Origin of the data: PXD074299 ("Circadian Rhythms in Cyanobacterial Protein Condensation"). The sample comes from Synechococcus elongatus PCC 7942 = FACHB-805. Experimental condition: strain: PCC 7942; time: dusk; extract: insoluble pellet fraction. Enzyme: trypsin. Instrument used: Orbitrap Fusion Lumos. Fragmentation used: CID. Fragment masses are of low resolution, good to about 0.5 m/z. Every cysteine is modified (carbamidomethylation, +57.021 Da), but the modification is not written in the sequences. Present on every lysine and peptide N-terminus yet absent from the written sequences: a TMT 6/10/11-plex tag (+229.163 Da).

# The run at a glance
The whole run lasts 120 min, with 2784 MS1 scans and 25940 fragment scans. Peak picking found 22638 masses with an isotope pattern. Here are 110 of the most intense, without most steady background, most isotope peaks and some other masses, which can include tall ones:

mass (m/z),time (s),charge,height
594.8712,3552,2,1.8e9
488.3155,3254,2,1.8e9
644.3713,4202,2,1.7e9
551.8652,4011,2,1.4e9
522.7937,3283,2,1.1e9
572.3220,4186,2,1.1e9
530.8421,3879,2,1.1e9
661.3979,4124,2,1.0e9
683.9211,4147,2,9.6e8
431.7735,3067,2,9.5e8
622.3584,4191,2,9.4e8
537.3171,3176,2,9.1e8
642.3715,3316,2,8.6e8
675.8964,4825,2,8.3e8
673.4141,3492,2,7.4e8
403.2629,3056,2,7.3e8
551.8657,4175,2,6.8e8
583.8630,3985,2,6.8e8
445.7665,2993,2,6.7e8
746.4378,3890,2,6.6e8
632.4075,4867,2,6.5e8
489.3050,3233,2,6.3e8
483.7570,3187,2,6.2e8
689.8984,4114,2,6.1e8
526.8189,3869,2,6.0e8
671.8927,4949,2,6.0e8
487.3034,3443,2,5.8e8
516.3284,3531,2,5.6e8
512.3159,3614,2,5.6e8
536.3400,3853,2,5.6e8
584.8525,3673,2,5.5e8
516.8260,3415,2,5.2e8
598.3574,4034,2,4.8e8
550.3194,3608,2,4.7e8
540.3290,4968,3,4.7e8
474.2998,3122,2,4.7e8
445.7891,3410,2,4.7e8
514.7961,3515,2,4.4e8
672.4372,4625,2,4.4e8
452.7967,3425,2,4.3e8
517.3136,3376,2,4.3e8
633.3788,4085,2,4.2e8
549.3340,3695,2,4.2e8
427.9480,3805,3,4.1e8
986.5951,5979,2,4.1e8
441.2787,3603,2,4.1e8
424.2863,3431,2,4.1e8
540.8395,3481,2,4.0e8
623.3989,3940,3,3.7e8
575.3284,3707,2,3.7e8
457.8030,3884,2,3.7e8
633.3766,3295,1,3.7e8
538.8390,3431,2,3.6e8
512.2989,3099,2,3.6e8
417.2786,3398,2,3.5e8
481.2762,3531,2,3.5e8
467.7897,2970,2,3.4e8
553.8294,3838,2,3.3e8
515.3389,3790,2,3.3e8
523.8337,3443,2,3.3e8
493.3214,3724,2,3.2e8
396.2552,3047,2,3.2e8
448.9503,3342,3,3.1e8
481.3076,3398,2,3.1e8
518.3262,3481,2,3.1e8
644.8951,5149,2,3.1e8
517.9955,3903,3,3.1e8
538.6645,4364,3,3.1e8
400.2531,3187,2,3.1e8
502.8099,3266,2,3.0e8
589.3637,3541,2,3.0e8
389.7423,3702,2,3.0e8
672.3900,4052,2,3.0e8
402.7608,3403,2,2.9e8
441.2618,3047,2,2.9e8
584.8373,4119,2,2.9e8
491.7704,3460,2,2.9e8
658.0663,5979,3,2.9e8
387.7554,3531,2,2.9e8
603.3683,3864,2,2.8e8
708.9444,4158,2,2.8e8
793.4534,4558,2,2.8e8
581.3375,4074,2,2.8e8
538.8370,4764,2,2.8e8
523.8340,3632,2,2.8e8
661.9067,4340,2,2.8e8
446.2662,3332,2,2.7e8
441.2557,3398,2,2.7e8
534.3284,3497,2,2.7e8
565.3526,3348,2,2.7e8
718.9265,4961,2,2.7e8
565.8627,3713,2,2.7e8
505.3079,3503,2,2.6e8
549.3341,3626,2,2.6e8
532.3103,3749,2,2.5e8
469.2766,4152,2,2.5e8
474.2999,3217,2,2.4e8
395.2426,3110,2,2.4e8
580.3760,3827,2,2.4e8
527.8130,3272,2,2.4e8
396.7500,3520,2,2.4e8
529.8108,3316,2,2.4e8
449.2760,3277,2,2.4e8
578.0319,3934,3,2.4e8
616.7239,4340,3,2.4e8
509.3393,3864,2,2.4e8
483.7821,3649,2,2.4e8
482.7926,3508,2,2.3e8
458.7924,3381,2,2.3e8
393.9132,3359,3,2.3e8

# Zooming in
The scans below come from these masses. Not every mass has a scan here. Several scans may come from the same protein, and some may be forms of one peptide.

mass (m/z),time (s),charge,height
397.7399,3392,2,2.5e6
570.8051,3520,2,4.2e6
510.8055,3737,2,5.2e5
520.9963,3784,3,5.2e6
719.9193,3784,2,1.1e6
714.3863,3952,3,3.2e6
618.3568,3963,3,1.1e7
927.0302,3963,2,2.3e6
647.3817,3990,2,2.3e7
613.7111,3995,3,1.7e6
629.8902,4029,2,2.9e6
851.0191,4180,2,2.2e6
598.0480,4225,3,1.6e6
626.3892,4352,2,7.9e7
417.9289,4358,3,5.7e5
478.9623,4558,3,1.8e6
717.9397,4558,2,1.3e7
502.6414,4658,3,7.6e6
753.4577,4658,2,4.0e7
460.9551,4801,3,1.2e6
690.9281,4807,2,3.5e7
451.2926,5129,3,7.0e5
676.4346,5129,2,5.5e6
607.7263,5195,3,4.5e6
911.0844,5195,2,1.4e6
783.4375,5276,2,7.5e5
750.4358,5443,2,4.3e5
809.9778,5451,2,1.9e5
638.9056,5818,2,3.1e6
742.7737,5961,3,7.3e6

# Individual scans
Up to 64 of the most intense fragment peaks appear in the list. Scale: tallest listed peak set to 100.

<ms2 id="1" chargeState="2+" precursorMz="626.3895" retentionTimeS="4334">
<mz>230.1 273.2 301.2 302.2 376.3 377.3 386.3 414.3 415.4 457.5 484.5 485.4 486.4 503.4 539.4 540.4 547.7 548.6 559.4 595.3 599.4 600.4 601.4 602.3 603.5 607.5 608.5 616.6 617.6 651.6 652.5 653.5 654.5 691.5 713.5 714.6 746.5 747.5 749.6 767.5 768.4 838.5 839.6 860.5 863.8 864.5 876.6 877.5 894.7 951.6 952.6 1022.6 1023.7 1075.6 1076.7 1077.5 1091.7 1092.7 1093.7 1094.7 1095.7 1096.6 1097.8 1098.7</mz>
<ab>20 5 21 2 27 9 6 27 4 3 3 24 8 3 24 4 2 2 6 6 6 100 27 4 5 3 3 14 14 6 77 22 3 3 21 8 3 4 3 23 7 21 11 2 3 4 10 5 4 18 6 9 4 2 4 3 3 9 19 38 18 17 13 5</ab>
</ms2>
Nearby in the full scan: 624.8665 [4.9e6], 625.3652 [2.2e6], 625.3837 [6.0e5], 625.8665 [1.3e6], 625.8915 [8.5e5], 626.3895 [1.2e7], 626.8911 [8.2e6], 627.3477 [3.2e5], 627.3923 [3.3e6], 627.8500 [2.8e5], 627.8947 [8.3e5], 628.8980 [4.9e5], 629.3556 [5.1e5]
Peak annotations:
376.3,y1 +K
539.4,y2 +Y
652.5,y3 +L
767.5,y4 +D
838.5,y5 +A
951.6,y6 +L
301.2,b1 +A
414.3,b2 +L
485.4,b3 +A
600.4,b4 +D
713.5,b5 +L
876.6,b6 +Y
749.6,y4-H2O
273.2,a1
386.3,a2
457.5,a3
377.3,y1 isotope
415.4,b2 isotope
486.4,b3 isotope
540.4,y2 isotope
601.4,b4 isotope
653.5,y3 isotope
714.6,b5 isotope
768.4,y4 isotope
839.6,y5 isotope
877.5,b6 isotope
952.6,y6 isotope
Candidate sequences:
1. ALADLYK [0.99]
Source protein: Twitching motility protein (Synpcc7942_2070, Q31LG9)

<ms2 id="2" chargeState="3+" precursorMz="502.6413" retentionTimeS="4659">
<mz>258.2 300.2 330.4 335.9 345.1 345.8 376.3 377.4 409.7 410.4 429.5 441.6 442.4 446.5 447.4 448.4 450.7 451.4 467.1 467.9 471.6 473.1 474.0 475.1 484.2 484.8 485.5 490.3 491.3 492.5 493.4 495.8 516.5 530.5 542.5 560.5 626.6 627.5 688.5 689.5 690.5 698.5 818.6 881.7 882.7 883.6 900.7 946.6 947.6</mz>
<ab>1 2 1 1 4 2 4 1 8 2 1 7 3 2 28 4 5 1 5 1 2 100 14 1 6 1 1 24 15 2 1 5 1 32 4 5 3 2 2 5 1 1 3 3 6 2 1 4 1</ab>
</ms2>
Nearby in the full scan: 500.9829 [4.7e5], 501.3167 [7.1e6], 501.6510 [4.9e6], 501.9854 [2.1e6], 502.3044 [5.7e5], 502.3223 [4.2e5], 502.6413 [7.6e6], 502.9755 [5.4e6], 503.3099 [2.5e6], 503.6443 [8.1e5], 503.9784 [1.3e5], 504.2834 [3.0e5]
Peak annotations:
447.4,y2 +KA
560.5,y3 +L
688.5,y4 +Q
345.1,y4++
689.5,b4
818.6,b5 +E
946.6,b6 +Q
530.5,b7++ +L
409.7,y5++ or b5++
448.4,y2 isotope
690.5,b4 isotope
947.6,b6 isotope
Candidate sequences:
1. AQIFEQLKA [0.99]
Source protein: Small ribosomal subunit protein bS16 (rpsP, Q31MB7)

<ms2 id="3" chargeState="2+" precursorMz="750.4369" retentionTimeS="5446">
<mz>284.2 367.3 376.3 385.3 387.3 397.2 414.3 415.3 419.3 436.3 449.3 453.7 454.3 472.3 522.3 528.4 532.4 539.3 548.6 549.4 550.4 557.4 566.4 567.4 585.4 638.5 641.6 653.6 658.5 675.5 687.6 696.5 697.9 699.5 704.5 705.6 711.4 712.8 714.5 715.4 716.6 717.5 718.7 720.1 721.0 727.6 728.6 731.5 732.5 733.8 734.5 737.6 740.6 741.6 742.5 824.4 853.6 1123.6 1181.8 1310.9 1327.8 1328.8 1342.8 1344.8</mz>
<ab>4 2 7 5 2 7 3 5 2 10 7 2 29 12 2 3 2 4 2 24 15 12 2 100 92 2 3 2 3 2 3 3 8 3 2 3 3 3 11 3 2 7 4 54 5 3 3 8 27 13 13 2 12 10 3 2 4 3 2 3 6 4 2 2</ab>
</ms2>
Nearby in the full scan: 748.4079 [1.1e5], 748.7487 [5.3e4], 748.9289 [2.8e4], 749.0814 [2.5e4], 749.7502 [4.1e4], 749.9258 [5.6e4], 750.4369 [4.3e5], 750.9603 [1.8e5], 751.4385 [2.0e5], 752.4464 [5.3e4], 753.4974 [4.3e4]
Peak annotations: no ion series assigned
Candidate sequences: unidentified

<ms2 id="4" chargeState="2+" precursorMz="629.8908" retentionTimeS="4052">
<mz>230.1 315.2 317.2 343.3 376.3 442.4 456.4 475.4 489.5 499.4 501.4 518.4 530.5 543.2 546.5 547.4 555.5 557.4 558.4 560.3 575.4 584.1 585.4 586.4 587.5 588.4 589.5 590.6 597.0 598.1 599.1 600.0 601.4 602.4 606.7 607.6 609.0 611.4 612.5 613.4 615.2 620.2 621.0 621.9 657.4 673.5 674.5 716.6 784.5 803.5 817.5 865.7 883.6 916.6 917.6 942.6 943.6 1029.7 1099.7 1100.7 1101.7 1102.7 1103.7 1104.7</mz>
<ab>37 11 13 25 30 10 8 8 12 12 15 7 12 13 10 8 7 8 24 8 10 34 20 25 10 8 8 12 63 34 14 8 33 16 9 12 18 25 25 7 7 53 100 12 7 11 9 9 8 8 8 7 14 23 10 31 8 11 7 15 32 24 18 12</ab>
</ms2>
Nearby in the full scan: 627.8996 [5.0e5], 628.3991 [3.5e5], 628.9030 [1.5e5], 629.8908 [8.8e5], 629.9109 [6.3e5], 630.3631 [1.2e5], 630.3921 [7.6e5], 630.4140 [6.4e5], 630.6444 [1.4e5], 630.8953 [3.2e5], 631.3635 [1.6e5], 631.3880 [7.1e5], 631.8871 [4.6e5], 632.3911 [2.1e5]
Peak annotations:
376.3,y1 +K
489.5,y2 +L
716.6,y4 +NL
942.6,y6 +PE
317.2,b1 +S
543.2,b3 +PE
657.4,b4 +N
883.6,b6 +LL
585.4,y3-NH3
865.7,b6-H2O
621.0,prec-H2O++
943.6,y6 isotope
Candidate sequences:
1. SPENLLK [0.85]
2. LVTNPEK [0.05]
Source protein: Glutamate 5-kinase (proB, Q31L42)

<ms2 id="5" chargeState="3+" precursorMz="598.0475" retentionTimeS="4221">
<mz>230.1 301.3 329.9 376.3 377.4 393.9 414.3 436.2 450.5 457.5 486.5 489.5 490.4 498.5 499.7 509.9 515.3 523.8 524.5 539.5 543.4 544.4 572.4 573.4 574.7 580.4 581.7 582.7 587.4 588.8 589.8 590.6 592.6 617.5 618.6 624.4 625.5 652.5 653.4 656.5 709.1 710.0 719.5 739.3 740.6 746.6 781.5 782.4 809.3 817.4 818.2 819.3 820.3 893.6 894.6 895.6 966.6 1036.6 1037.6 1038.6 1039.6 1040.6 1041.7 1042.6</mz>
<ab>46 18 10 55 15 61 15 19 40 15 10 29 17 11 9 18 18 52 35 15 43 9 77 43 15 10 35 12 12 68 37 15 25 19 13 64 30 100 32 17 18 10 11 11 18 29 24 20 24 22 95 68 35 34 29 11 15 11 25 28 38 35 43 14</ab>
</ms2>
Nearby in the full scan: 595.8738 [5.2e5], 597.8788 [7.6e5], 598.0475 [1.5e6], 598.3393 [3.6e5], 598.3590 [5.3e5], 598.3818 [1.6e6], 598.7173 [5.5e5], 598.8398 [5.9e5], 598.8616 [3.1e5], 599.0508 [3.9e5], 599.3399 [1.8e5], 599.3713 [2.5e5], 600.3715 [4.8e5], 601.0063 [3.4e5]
Peak annotations:
376.3,y1 +K
489.5,y2 +L
617.5,y3 +Q
746.6,y4 +E
893.6,y5 +F
587.4,b1 +K
329.9,b2++ +A
393.9,b3++ +Q
450.5,b4++ +I
523.8,b5++ +F
588.8,b6++ +E
652.5,b7++ +Q
709.1,b8++ +L
377.4,y1 isotope
Candidate sequences:
1. KAQIFEQLK [0.99]
Source protein: Small ribosomal subunit protein bS16 (rpsP, Q31MB7)

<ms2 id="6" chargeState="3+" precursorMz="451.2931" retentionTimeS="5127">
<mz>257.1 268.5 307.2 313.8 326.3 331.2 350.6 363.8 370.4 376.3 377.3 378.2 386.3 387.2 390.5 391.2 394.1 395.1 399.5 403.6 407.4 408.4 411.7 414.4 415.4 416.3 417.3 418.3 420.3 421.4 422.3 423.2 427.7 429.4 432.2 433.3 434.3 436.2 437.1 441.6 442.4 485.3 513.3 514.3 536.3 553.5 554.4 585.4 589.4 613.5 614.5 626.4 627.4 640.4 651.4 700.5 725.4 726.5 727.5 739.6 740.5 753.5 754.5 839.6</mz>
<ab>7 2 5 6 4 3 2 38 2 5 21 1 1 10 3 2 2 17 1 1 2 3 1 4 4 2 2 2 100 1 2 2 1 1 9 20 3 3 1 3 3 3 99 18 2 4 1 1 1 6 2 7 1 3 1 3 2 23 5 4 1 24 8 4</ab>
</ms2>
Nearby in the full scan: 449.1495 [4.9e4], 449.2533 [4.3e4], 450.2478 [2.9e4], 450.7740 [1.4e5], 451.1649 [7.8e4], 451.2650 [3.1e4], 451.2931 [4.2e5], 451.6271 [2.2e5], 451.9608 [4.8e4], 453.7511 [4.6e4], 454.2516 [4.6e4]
Peak annotations:
513.3,y4
626.4,y5 +L
313.8,y5++
739.6,y6 +L
414.4,b2 +AL
485.3,b3 +A
613.5,b4 +Q
726.5,b5 +L
363.8,b5++
839.6,b6 +L
420.3,b6++
514.3,y4 isotope
614.5,b4 isotope
627.4,y5 isotope
727.5,b5 isotope
740.5,y6 isotope
Candidate sequences:
1. ALAQLLPQLR [0.99]
Source protein: dITP/XTP pyrophosphatase (Synpcc7942_1266, Q31NS3)

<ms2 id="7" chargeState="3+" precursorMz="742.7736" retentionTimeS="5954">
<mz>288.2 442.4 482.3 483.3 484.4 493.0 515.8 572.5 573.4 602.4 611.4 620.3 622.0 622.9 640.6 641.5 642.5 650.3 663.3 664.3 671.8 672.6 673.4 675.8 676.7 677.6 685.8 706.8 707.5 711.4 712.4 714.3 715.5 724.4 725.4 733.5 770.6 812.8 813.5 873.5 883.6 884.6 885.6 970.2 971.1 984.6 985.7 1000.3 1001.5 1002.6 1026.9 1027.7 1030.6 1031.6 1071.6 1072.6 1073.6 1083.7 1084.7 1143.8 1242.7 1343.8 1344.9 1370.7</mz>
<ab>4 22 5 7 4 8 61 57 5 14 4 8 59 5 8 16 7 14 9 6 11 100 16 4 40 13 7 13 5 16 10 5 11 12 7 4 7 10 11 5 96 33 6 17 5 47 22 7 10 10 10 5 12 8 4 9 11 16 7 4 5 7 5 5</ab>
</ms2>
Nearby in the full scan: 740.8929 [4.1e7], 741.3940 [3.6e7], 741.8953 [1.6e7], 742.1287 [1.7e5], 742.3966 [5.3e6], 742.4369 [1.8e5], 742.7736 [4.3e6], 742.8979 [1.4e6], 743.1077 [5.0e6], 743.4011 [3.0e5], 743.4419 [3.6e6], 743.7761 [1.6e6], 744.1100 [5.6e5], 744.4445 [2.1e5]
Peak annotations:
288.2,y2 +IR
602.4,y5 +SNL
715.5,y6 +I
984.6,y9 +TPA
493.0,y9++
1083.7,y10 +V
442.4,b2 +VL
641.5,b4 +AQ
770.6,b5 +E
1030.6,b7 +IM[Oxidation]
515.8,b7++
572.5,b8++ +I
1242.7,b9 +V
622.0,b9++
970.2,b16++
1026.9,b17++ +I
672.6,y12++ or b10++
883.6,y8 or b6
642.5,b4 isotope
985.7,y9 isotope
1031.6,b7 isotope
1084.7,y10 isotope
Candidate sequences:
1. VLAQEIM[Oxidation]IVTPAISNLIR [0.99]
Source protein: Twitching motility protein (Synpcc7942_2070, Q31LG9)

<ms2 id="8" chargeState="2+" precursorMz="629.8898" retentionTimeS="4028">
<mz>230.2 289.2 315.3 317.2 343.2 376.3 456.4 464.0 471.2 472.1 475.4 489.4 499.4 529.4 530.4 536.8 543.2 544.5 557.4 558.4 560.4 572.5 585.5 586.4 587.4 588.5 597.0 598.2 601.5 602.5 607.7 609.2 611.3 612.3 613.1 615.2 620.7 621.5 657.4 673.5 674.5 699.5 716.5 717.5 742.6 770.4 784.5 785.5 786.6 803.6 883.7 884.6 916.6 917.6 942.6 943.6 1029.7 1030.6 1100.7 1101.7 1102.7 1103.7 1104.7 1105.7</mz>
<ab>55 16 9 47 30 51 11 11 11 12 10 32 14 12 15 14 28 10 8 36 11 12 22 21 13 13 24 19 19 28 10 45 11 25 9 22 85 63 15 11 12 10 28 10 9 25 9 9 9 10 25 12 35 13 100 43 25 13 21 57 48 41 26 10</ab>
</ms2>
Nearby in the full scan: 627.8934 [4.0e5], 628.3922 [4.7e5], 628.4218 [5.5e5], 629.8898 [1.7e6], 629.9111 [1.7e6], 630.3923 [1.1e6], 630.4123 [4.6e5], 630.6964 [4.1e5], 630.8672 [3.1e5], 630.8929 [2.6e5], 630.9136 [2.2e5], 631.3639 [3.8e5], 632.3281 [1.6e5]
The same precursor as scan 4 and at about the same time. Shared peaks include scan 4's b1, b3, b4, b6, y1, y2, y4 and y6.
Peak annotations:
376.3,y1 +K
489.4,y2 +L
602.5,y3 +L
716.5,y4 +N
942.6,y6 +PE
317.2,b1 +S
543.2,b3 +PE
657.4,b4 +N
770.4,b5 +L
883.7,b6 +L
585.5,y3-NH3
699.5,y4-NH3
289.2,a1
620.7,prec-H2O++
717.5,y4 isotope
884.6,b6 isotope
943.6,y6 isotope
Candidate sequences:
1. SPENLLK [0.95]
Source protein: Glutamate 5-kinase (proB, Q31L42)

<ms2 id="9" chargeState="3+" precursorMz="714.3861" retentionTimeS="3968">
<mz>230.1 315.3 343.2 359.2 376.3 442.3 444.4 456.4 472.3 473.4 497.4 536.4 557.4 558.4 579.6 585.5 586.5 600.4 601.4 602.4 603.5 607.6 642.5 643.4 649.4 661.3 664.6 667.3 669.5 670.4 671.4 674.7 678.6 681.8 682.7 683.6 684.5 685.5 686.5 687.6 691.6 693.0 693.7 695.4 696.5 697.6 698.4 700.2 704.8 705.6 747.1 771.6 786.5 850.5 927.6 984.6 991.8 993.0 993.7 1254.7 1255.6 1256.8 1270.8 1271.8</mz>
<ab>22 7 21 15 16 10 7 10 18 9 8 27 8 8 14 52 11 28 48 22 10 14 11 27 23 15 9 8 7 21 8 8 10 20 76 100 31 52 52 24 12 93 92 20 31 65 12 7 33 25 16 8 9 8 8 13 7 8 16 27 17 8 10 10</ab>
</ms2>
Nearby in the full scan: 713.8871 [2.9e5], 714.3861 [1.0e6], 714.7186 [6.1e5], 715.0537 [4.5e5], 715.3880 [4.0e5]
Peak annotations:
376.3,y1 +K
536.4,y2 +C
649.4,y3 +I
786.5,y4 +H
579.6,y7++ +PNC
664.6,y9++ +IG
850.5,y13++
343.2,b1 +I
442.3,b2 +V
667.3,b5 +GPA
927.6,b7 +M[Oxidation]I
984.6,b8 +G
678.6,b11++ +PNC
747.1,b12++ +H
359.2,y1-NH3
669.5,b11-H2O++
315.3,a1
Candidate sequences:
1. IVGPAM[Oxidation]IGPNCHICK [0.90]
Source protein: UTP--glucose-1-phosphate uridylyltransferase (cugP, Q31LR6)

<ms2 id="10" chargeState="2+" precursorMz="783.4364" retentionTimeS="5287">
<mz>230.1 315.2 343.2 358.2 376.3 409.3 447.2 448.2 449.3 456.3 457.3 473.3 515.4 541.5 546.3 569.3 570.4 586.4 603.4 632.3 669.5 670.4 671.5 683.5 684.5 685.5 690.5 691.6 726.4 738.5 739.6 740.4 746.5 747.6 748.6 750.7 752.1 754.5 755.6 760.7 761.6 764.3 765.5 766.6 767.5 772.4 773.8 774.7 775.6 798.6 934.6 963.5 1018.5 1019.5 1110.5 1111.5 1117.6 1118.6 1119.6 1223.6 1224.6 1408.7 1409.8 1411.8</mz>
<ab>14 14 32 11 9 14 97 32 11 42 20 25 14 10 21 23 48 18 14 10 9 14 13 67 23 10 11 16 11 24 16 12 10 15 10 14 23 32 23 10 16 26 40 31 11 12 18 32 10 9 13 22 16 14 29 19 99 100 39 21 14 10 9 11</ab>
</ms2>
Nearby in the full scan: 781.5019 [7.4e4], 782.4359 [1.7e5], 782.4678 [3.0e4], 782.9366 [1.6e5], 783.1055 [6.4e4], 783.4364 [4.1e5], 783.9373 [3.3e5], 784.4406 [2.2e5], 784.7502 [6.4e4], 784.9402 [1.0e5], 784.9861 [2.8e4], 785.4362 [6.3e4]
Peak annotations:
632.3,y5
963.5,y8 +SML
1110.5,y9 +F
1223.6,y10 +I
343.2,b1 +L
456.3,b2 +I
603.4,b3 +F
690.5,b4 +S
934.6,b6 +ML
315.2,a1
774.7,prec-H2O++
1111.5,y9 isotope
1224.6,y10 isotope
Candidate sequences:
1. LIFSMLNNTQR [0.90]
Source protein: Twitching motility protein (Synpcc7942_2070, Q31LG9)

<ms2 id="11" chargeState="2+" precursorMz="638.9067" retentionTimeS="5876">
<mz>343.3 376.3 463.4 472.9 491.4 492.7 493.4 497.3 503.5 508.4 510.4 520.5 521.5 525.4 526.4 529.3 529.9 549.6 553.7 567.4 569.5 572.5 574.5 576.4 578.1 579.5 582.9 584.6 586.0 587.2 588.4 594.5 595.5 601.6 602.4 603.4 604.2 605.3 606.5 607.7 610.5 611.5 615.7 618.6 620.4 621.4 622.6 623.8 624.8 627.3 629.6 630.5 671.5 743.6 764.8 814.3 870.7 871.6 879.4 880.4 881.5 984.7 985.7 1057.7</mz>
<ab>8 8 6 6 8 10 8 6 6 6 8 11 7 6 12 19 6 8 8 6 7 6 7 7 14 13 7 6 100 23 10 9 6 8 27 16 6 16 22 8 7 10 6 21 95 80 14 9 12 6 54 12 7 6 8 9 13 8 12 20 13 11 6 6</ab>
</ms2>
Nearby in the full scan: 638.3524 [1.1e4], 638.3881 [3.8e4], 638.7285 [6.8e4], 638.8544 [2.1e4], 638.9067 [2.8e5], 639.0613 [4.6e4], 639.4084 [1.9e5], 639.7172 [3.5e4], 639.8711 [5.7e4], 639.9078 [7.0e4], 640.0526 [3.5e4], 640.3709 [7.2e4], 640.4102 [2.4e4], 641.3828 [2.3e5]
Peak annotations: no ion series assigned
Candidate sequences: none found

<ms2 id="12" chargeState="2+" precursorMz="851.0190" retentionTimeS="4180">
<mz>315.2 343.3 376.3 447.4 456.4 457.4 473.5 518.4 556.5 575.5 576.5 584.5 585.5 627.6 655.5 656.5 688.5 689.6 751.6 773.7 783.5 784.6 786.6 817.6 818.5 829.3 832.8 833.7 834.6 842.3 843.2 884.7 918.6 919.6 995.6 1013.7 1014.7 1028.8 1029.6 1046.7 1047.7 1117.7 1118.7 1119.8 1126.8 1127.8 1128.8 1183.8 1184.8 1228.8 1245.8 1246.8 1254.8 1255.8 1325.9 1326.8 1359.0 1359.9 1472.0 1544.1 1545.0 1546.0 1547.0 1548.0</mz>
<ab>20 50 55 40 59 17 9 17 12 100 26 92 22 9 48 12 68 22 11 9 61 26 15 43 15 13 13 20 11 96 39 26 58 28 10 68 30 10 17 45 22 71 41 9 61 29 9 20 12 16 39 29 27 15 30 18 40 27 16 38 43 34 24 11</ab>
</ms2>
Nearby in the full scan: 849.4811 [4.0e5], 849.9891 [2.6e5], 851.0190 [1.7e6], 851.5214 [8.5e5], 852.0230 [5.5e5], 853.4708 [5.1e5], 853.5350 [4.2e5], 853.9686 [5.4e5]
Peak annotations:
376.3,y1 +K
447.4,y2 +A
518.4,y3 +A
575.5,y4 +G
688.5,y5 +I
817.6,y6 +E
918.6,y7 +T
1046.7,y8 +Q
1117.7,y9 +A
1245.8,y10 +Q
1359.0,y11 +L
343.3,b1 +L
456.4,b2 +L
584.5,b3 +Q
655.5,b4 +A
783.5,b5 +Q
884.7,b6 +T
1013.7,b7 +E
1126.8,b8 +I
1183.8,b9 +G
1254.8,b10 +A
1325.9,b11 +A
1028.8,y8-H2O
1029.6,y8-NH3
1228.8,y10-NH3
995.6,b7-H2O
315.2,a1
556.5,a3
627.6,a4
842.3,prec-H2O++
457.4,b2 isotope
576.5,y4 isotope
585.5,b3 isotope
656.5,b4 isotope
689.6,y5 isotope
784.6,b5 isotope
818.5,y6 isotope
919.6,y7 isotope
1014.7,b7 isotope
1047.7,y8 isotope
1118.7,y9 isotope
1127.8,b8 isotope
1184.8,b9 isotope
1246.8,y10 isotope
1255.8,b10 isotope
1326.8,b11 isotope
1359.9,y11 isotope
Candidate sequences:
1. LLQAQTEIGAAK [0.99]
Source protein: Guanylate kinase (gmk, Q8KPQ7)

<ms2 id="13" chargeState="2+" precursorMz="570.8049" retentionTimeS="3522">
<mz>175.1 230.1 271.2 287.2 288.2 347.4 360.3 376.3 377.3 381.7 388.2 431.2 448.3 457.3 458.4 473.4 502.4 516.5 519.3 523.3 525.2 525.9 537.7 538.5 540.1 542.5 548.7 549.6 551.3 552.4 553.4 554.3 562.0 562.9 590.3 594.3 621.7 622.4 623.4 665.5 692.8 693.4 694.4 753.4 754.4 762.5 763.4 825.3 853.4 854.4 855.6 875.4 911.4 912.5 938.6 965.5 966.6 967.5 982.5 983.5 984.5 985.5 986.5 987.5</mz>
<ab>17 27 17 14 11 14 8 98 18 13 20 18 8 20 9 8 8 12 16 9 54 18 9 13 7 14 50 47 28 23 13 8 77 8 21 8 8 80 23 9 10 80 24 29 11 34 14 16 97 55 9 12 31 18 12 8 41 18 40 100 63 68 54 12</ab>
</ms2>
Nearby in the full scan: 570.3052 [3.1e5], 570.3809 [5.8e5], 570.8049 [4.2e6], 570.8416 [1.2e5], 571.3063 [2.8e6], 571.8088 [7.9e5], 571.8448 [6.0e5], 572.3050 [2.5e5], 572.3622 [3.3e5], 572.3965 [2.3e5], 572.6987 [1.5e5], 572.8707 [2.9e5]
Peak annotations:
175.1,y1 +R
288.2,y2 +L
448.3,y3 +C
519.3,y4 +A
590.3,y5 +A
753.4,y6 +Y
854.4,y7 +T
287.2,b1 +G
388.2,b2 +T
551.3,b3 +Y
622.4,b4 +A
693.4,b5 +A
853.4,b6 +C
966.6,b7 +L
271.2,y2-NH3
431.2,y3-NH3
502.4,y4-NH3
360.3,a2
523.3,a3
594.3,a4
562.0,prec-H2O++
623.4,b4 isotope
694.4,b5 isotope
754.4,y6 isotope
967.5,b7 isotope
Candidate sequences:
1. GTYAACLR [0.99]
Source protein: Twitching motility protein (Synpcc7942_2070, Q31LG9)

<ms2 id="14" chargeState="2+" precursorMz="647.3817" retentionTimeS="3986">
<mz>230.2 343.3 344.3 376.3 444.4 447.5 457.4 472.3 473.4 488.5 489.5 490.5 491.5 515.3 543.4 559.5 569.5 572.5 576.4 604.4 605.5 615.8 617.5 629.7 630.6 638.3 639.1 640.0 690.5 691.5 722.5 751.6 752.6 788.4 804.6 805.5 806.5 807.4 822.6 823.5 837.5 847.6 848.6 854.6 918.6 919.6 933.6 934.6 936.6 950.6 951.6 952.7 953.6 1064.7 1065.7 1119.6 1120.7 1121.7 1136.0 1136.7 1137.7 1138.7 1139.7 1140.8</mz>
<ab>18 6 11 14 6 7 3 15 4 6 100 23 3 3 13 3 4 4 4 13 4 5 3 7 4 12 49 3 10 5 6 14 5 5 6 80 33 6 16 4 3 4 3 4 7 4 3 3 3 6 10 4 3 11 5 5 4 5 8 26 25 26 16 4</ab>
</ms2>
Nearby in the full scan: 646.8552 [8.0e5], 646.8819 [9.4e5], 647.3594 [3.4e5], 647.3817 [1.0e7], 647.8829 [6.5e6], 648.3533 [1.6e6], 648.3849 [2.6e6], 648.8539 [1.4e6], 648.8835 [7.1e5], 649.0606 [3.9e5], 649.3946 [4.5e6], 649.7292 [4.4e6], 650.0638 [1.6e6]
Peak annotations:
376.3,y1 +K
489.5,y2 +L
604.4,y3 +D
751.6,y4 +F
822.6,y5 +A
950.6,y6 +Q
344.3,b1 +N
472.3,b2 +Q
543.4,b3 +A
690.5,b4 +F
805.5,b5 +D
918.6,b6 +L
804.6,y5-H2O
933.6,y6-NH3
788.4,b5-NH3
444.4,a2
638.3,prec-H2O++
473.4,b2 isotope
490.5,y2 isotope
605.5,y3 isotope
691.5,b4 isotope
752.6,y4 isotope
806.5,b5 isotope
823.5,y5 isotope
919.6,b6 isotope
Candidate sequences:
1. NQAFDLK [0.99]
Source protein: Ferredoxin-thioredoxin reductase, variable chain (ftrV, P24018)

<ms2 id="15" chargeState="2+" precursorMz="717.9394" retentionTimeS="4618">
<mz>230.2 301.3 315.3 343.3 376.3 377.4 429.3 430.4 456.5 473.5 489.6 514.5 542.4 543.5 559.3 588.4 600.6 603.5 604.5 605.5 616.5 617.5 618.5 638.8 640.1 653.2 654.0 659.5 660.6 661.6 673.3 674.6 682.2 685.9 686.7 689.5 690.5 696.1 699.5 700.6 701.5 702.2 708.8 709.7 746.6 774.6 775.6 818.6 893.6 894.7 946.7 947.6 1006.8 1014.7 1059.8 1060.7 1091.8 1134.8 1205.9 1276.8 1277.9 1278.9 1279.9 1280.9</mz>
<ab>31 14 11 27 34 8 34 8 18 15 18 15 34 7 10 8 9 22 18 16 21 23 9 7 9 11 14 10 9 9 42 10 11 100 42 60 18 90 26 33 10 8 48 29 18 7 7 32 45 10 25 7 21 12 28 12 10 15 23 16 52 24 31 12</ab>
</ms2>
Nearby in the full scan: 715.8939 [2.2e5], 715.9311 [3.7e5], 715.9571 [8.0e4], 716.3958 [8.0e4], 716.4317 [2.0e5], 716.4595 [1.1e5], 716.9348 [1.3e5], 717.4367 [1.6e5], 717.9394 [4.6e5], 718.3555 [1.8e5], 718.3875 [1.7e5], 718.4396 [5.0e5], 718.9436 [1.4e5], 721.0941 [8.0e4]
Relative to scan 2, this peptide measures about 71.04 Da lighter. Recurring here: scan 2's b4, b5 and b6. Shifted by that mass: scan 2's y2 to 376.3 (y1 here), y3 to 489.6 (y2 here), y4 to 617.5 (y3 here).
Peak annotations:
376.3,y1 +K
489.6,y2 +L
617.5,y3 +Q
746.6,y4 +E
893.6,y5 +F
1006.8,y6 +I
1134.8,y7 +Q
301.3,b1 +A
429.3,b2 +Q
542.4,b3 +I
689.5,b4 +F
818.6,b5 +E
946.7,b6 +Q
1059.8,b7 +L
514.5,a3
708.8,prec-H2O++
377.4,y1 isotope
430.4,b2 isotope
543.5,b3 isotope
618.5,y3 isotope
690.5,b4 isotope
894.7,y5 isotope
947.6,b6 isotope
1060.7,b7 isotope
Candidate sequences:
1. AQIFEQLK [0.99]
Source protein: Small ribosomal subunit protein bS16 (rpsP, Q31MB7)

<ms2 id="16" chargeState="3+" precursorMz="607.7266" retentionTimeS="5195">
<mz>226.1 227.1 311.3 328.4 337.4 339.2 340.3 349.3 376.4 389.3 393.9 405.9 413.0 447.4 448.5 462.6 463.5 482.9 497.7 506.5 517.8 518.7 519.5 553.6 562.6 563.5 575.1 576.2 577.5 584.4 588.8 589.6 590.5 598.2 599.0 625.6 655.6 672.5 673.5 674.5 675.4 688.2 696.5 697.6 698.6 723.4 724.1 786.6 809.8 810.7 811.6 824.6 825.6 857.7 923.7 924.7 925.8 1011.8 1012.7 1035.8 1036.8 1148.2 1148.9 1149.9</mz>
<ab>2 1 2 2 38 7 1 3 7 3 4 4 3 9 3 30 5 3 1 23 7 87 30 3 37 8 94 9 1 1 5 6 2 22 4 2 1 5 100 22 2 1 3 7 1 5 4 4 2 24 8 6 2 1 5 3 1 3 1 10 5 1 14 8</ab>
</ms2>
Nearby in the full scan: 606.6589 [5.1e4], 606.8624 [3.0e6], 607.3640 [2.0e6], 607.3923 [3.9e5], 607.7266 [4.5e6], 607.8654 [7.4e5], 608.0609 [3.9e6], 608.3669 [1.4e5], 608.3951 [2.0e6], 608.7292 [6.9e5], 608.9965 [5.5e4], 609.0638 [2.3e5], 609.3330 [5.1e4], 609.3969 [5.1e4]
Peak annotations:
376.4,y1 +K
447.4,y2 +A
673.5,y4 +PE
337.4,y4++
786.6,y5 +L
393.9,y5++
1011.8,y8 +PGA
506.5,y8++
562.6,y9++ +L
697.6,b5
810.7,b6 +L
482.9,b8++ +PG
1035.8,b9 +A
518.7,b9++
1148.9,b10 +L
575.1,b10++
448.5,y2 isotope
674.5,y4 isotope
698.6,b5 isotope
811.6,b6 isotope
1012.7,y8 isotope
1036.8,b9 isotope
1149.9,b10 isotope
Candidate sequences:
1. AGLILLPGALPEAK [0.99]
Source protein: Uncharacterized protein (Synpcc7942_0130, Q31S07)

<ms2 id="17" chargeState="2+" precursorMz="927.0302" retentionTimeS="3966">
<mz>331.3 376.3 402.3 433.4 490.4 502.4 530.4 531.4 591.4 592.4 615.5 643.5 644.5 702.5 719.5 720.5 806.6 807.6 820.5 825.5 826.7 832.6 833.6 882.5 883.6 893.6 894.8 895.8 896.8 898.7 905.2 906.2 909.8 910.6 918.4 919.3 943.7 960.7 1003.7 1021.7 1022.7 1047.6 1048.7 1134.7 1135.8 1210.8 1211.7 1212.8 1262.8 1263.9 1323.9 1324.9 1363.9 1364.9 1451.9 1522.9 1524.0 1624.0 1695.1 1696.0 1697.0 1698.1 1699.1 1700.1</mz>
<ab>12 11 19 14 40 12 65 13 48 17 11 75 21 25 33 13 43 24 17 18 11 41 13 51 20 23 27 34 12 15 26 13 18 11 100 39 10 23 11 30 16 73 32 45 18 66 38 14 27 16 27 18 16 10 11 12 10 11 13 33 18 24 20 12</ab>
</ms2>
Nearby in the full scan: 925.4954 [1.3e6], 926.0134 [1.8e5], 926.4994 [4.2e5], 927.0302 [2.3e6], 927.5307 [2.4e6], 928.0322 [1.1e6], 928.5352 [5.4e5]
Peak annotations:
376.3,y1 +K
433.4,y2 +G
490.4,y3 +G
591.4,y4 +T
719.5,y5 +Q
832.6,y6 +I
960.7,y7 +Q
1047.6,y8 +S
1210.8,y9 +Y
1323.9,y10 +I
1451.9,y11 +Q
1522.9,y12 +A
331.3,b1 +T
402.3,b2 +A
530.4,b3 +Q
643.5,b4 +I
806.6,b5 +Y
893.6,b6 +S
1021.7,b7 +Q
1134.7,b8 +I
1262.8,b9 +Q
1363.9,b10 +T
702.5,y5-NH3
943.7,y7-NH3
1003.7,b7-H2O
502.4,a3
615.5,a4
918.4,prec-H2O++
531.4,b3 isotope
592.4,y4 isotope
644.5,b4 isotope
720.5,y5 isotope
807.6,b5 isotope
833.6,y6 isotope
1022.7,b7 isotope
1048.7,y8 isotope
1135.8,b8 isotope
1211.7,y9 isotope
1263.9,b9 isotope
1324.9,y10 isotope
1364.9,b10 isotope
1524.0,y12 isotope
Candidate sequences:
1. TAQIYSQIQTGGK [0.99]
Source protein: Twitching motility protein (Synpcc7942_2070, Q31LG9)

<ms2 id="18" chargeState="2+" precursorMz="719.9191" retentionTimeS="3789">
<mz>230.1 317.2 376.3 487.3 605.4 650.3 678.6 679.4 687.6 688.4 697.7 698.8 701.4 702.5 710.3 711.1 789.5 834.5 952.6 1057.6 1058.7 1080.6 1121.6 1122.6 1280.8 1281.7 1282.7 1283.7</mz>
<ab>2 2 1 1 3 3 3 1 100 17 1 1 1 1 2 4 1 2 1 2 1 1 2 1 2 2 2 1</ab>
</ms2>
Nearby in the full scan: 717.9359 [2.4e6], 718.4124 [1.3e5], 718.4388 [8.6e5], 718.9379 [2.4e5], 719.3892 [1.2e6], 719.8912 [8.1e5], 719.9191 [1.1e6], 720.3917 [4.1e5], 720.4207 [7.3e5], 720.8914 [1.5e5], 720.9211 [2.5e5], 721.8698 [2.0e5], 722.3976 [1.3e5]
Peak annotations:
376.3,y1 +K
605.4,y4 +GAT
487.3,b3 +EGA
650.3,b4 +Y
834.5,b6 +AL
711.1,prec-H2O++
Candidate sequences:
1. EGAYALGATK [0.90]
Source protein: Phosphate transport system permease protein (Synpcc7942_2443, Q31KE6)

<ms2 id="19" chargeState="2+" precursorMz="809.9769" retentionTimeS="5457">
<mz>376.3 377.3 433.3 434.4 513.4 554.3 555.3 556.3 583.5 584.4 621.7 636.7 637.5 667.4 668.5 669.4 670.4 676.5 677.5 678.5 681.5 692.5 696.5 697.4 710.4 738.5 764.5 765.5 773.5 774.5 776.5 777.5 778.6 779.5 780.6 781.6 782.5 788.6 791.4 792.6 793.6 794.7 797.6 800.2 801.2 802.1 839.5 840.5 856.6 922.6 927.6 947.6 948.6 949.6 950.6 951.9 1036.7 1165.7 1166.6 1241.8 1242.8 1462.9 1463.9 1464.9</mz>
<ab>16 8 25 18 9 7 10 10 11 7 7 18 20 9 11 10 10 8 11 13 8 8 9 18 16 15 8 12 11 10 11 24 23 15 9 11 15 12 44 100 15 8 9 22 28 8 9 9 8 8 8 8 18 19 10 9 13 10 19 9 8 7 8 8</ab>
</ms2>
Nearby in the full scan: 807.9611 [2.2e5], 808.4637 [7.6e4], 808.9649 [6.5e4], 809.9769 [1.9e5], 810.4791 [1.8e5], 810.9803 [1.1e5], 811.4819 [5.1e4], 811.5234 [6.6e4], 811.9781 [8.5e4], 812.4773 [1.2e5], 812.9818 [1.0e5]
Peak annotations:
856.6,y8
927.6,y9 +A
692.5,b4
839.5,y8-NH3
801.2,prec-H2O++
Candidate sequences:
1. TFTIANVIAQVGR [0.35]
2. VRALEEANMK [0.05]
Source protein: UvrABC system protein B (uvrB, Q31QS4), if the peptide is right

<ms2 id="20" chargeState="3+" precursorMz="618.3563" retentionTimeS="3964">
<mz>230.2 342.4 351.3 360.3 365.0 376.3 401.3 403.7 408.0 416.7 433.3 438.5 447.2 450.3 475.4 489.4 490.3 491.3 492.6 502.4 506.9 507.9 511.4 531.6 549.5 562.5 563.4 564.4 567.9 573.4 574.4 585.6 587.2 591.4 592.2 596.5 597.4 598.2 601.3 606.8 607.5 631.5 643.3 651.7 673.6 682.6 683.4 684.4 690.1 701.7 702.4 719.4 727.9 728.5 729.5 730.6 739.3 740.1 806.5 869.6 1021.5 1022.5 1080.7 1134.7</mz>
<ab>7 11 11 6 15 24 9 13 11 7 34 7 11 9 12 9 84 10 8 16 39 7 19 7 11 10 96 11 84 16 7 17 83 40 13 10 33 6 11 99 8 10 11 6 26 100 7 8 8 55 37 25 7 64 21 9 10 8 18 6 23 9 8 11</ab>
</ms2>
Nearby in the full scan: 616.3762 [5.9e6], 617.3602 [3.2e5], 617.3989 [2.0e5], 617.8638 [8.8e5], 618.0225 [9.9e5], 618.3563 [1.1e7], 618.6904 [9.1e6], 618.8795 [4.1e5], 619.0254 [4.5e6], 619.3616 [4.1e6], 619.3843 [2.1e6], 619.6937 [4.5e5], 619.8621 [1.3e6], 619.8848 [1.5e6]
The same neutral mass as scan 17, at another charge and at about the same time. Recurring here: that scan's b5, b7, b8, y1, y2, y3, y4 and y5.
Peak annotations:
376.3,y1 +K
433.3,y2 +G
490.3,y3 +G
591.4,y4 +T
719.4,y5 +Q
360.3,y5++
416.7,y6++ +I
643.3,b4
806.5,b5 +Y
447.2,b6++ +S
1021.5,b7 +Q
511.4,b7++
1134.7,b8 +I
567.9,b8++
682.6,b10++ +QT
739.3,b12++ +GG
573.4,y4-H2O
438.5,b6-H2O++
673.6,b10-H2O++
502.4,b7-H2O++ or a3
491.3,y3 isotope
592.2,y4 isotope
1022.5,b7 isotope
Candidate sequences:
1. TAQIYSQIQTGGK [0.99]
Source protein: Twitching motility protein (Synpcc7942_2070, Q31LG9)

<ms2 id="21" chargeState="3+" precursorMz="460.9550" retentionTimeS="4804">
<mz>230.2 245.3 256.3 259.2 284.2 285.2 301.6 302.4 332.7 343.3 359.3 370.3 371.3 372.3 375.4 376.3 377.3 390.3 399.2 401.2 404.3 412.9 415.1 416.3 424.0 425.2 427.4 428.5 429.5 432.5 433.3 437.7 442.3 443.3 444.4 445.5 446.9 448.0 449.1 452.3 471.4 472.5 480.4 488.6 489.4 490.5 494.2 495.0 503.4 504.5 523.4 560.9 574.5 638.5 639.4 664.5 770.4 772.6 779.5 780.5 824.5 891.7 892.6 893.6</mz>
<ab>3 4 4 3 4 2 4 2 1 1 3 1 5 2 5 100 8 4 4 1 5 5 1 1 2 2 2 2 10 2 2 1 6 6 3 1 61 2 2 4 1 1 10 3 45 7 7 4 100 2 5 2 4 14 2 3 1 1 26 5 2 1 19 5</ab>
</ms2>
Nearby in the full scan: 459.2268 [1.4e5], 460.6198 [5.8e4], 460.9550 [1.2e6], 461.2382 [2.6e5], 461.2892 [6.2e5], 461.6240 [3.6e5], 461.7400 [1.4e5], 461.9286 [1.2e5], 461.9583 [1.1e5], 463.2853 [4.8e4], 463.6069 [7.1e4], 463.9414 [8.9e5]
Peak annotations:
376.3,y1 +K
489.4,y2 +L
664.5,b4
779.5,b5 +D
390.3,b5++
892.6,b6 +L
446.9,b6++
503.4,b7++ +L
377.3,y1 isotope
490.5,y2 isotope
780.5,b5 isotope
893.6,b6 isotope
Candidate sequences:
1. ISYADLLK [0.99]
Source protein: Peptide methionine sulfoxide reductase MsrA (msrA, Q31LV2)

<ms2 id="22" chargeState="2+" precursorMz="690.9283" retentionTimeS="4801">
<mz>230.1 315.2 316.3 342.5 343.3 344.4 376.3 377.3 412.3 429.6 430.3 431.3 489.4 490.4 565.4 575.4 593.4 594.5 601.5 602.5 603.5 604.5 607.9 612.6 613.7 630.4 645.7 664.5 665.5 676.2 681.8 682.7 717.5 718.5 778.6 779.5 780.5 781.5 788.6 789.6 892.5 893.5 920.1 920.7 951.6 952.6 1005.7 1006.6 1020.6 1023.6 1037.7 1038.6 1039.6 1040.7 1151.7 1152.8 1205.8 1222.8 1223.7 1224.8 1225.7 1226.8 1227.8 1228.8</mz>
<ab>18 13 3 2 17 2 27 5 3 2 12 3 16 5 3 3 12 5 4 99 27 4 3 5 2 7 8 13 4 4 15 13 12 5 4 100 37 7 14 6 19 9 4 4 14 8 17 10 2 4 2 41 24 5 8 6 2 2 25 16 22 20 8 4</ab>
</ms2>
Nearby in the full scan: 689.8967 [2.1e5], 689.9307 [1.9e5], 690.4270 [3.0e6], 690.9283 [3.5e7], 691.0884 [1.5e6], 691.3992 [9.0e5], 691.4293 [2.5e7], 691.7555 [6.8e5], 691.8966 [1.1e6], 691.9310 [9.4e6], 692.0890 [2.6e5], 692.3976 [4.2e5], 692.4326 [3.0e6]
Same neutral mass as scan 21, at another charge and at about the same time. The peaks in common include that scan's b4, b5, b6, y1 and y2.
Peak annotations:
376.3,y1 +K
489.4,y2 +L
602.5,y3 +L
717.5,y4 +D
788.6,y5 +A
951.6,y6 +Y
1038.6,y7 +S
343.3,b1 +I
430.3,b2 +S
593.4,b3 +Y
664.5,b4 +A
779.5,b5 +D
892.5,b6 +L
1005.7,b7 +L
1020.6,y7-H2O
412.3,b2-H2O
575.4,b3-H2O
315.2,a1
565.4,a3
377.3,y1 isotope
431.3,b2 isotope
490.4,y2 isotope
594.5,b3 isotope
603.5,y3 isotope
665.5,b4 isotope
718.5,y4 isotope
780.5,b5 isotope
789.6,y5 isotope
893.5,b6 isotope
952.6,y6 isotope
1006.6,b7 isotope
1039.6,y7 isotope
Candidate sequences:
1. ISYADLLK [0.99]
Source protein: Peptide methionine sulfoxide reductase MsrA (msrA, Q31LV2)

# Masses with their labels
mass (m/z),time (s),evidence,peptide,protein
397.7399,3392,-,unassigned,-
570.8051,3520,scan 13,GTYAACLR,Twitching motility protein (Q31LG9)
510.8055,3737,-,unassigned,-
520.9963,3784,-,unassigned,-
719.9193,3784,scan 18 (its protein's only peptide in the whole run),EGAYALGATK,Phosphate transport system permease protein (Q31KE6) (rests on one peptide)
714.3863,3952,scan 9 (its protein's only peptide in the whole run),IVGPAM[Oxidation]IGPNCHICK,cugP (rests on one peptide)
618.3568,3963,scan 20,TAQIYSQIQTGGK,Twitching motility protein (Q31LG9)
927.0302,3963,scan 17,TAQIYSQIQTGGK,Twitching motility protein (Q31LG9)
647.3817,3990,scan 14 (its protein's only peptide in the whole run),NQAFDLK,ftrV (rests on one peptide)
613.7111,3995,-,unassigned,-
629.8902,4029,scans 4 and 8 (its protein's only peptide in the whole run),SPENLLK,proB (rests on one peptide)
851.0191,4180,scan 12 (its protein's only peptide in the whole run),LLQAQTEIGAAK,gmk (rests on one peptide)
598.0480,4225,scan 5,KAQIFEQLK,rpsP
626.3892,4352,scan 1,ALADLYK,Twitching motility protein (Q31LG9)
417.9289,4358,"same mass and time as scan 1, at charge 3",ALADLYK,Twitching motility protein (Q31LG9)
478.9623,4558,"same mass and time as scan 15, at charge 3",AQIFEQLK,rpsP
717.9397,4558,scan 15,AQIFEQLK,rpsP
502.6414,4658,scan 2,AQIFEQLKA,rpsP
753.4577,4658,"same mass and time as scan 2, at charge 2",AQIFEQLKA,rpsP
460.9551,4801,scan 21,ISYADLLK,msrA
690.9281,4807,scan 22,ISYADLLK,msrA
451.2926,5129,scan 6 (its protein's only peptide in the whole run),ALAQLLPQLR,dITP/XTP pyrophosphatase (Q31NS3) (rests on one peptide)
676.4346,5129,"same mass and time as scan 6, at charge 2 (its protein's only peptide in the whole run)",ALAQLLPQLR,dITP/XTP pyrophosphatase (Q31NS3) (rests on one peptide)
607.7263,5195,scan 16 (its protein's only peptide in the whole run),AGLILLPGALPEAK,Uncharacterized protein (Q31S07) (rests on one peptide)
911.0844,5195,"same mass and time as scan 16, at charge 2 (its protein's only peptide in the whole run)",AGLILLPGALPEAK,Uncharacterized protein (Q31S07) (rests on one peptide)
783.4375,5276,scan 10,LIFSMLNNTQR,Twitching motility protein (Q31LG9)
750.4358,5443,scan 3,unassigned,-
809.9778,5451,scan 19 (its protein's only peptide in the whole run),TFTIANVIAQVGR (only a guess),"uvrB, if the peptide is right (rests on one peptide)"
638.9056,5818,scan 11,unassigned,-
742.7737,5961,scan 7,VLAQEIM[Oxidation]IVTPAISNLIR,Twitching motility protein (Q31LG9)

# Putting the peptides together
- Scans 1, 7, 10, 13, 17 and 20: 5 peptides of Twitching motility protein (Synpcc7942_2070, Q31LG9). These scans cover residues 52-62, 92-99, 284-301, 305-317 and 326-332 of its 362 residues.
- Scans 2, 5 and 15: 3 peptides of Small ribosomal subunit protein bS16 (rpsP, Q31MB7). These scans cover residues 73-82 of its 82 residues.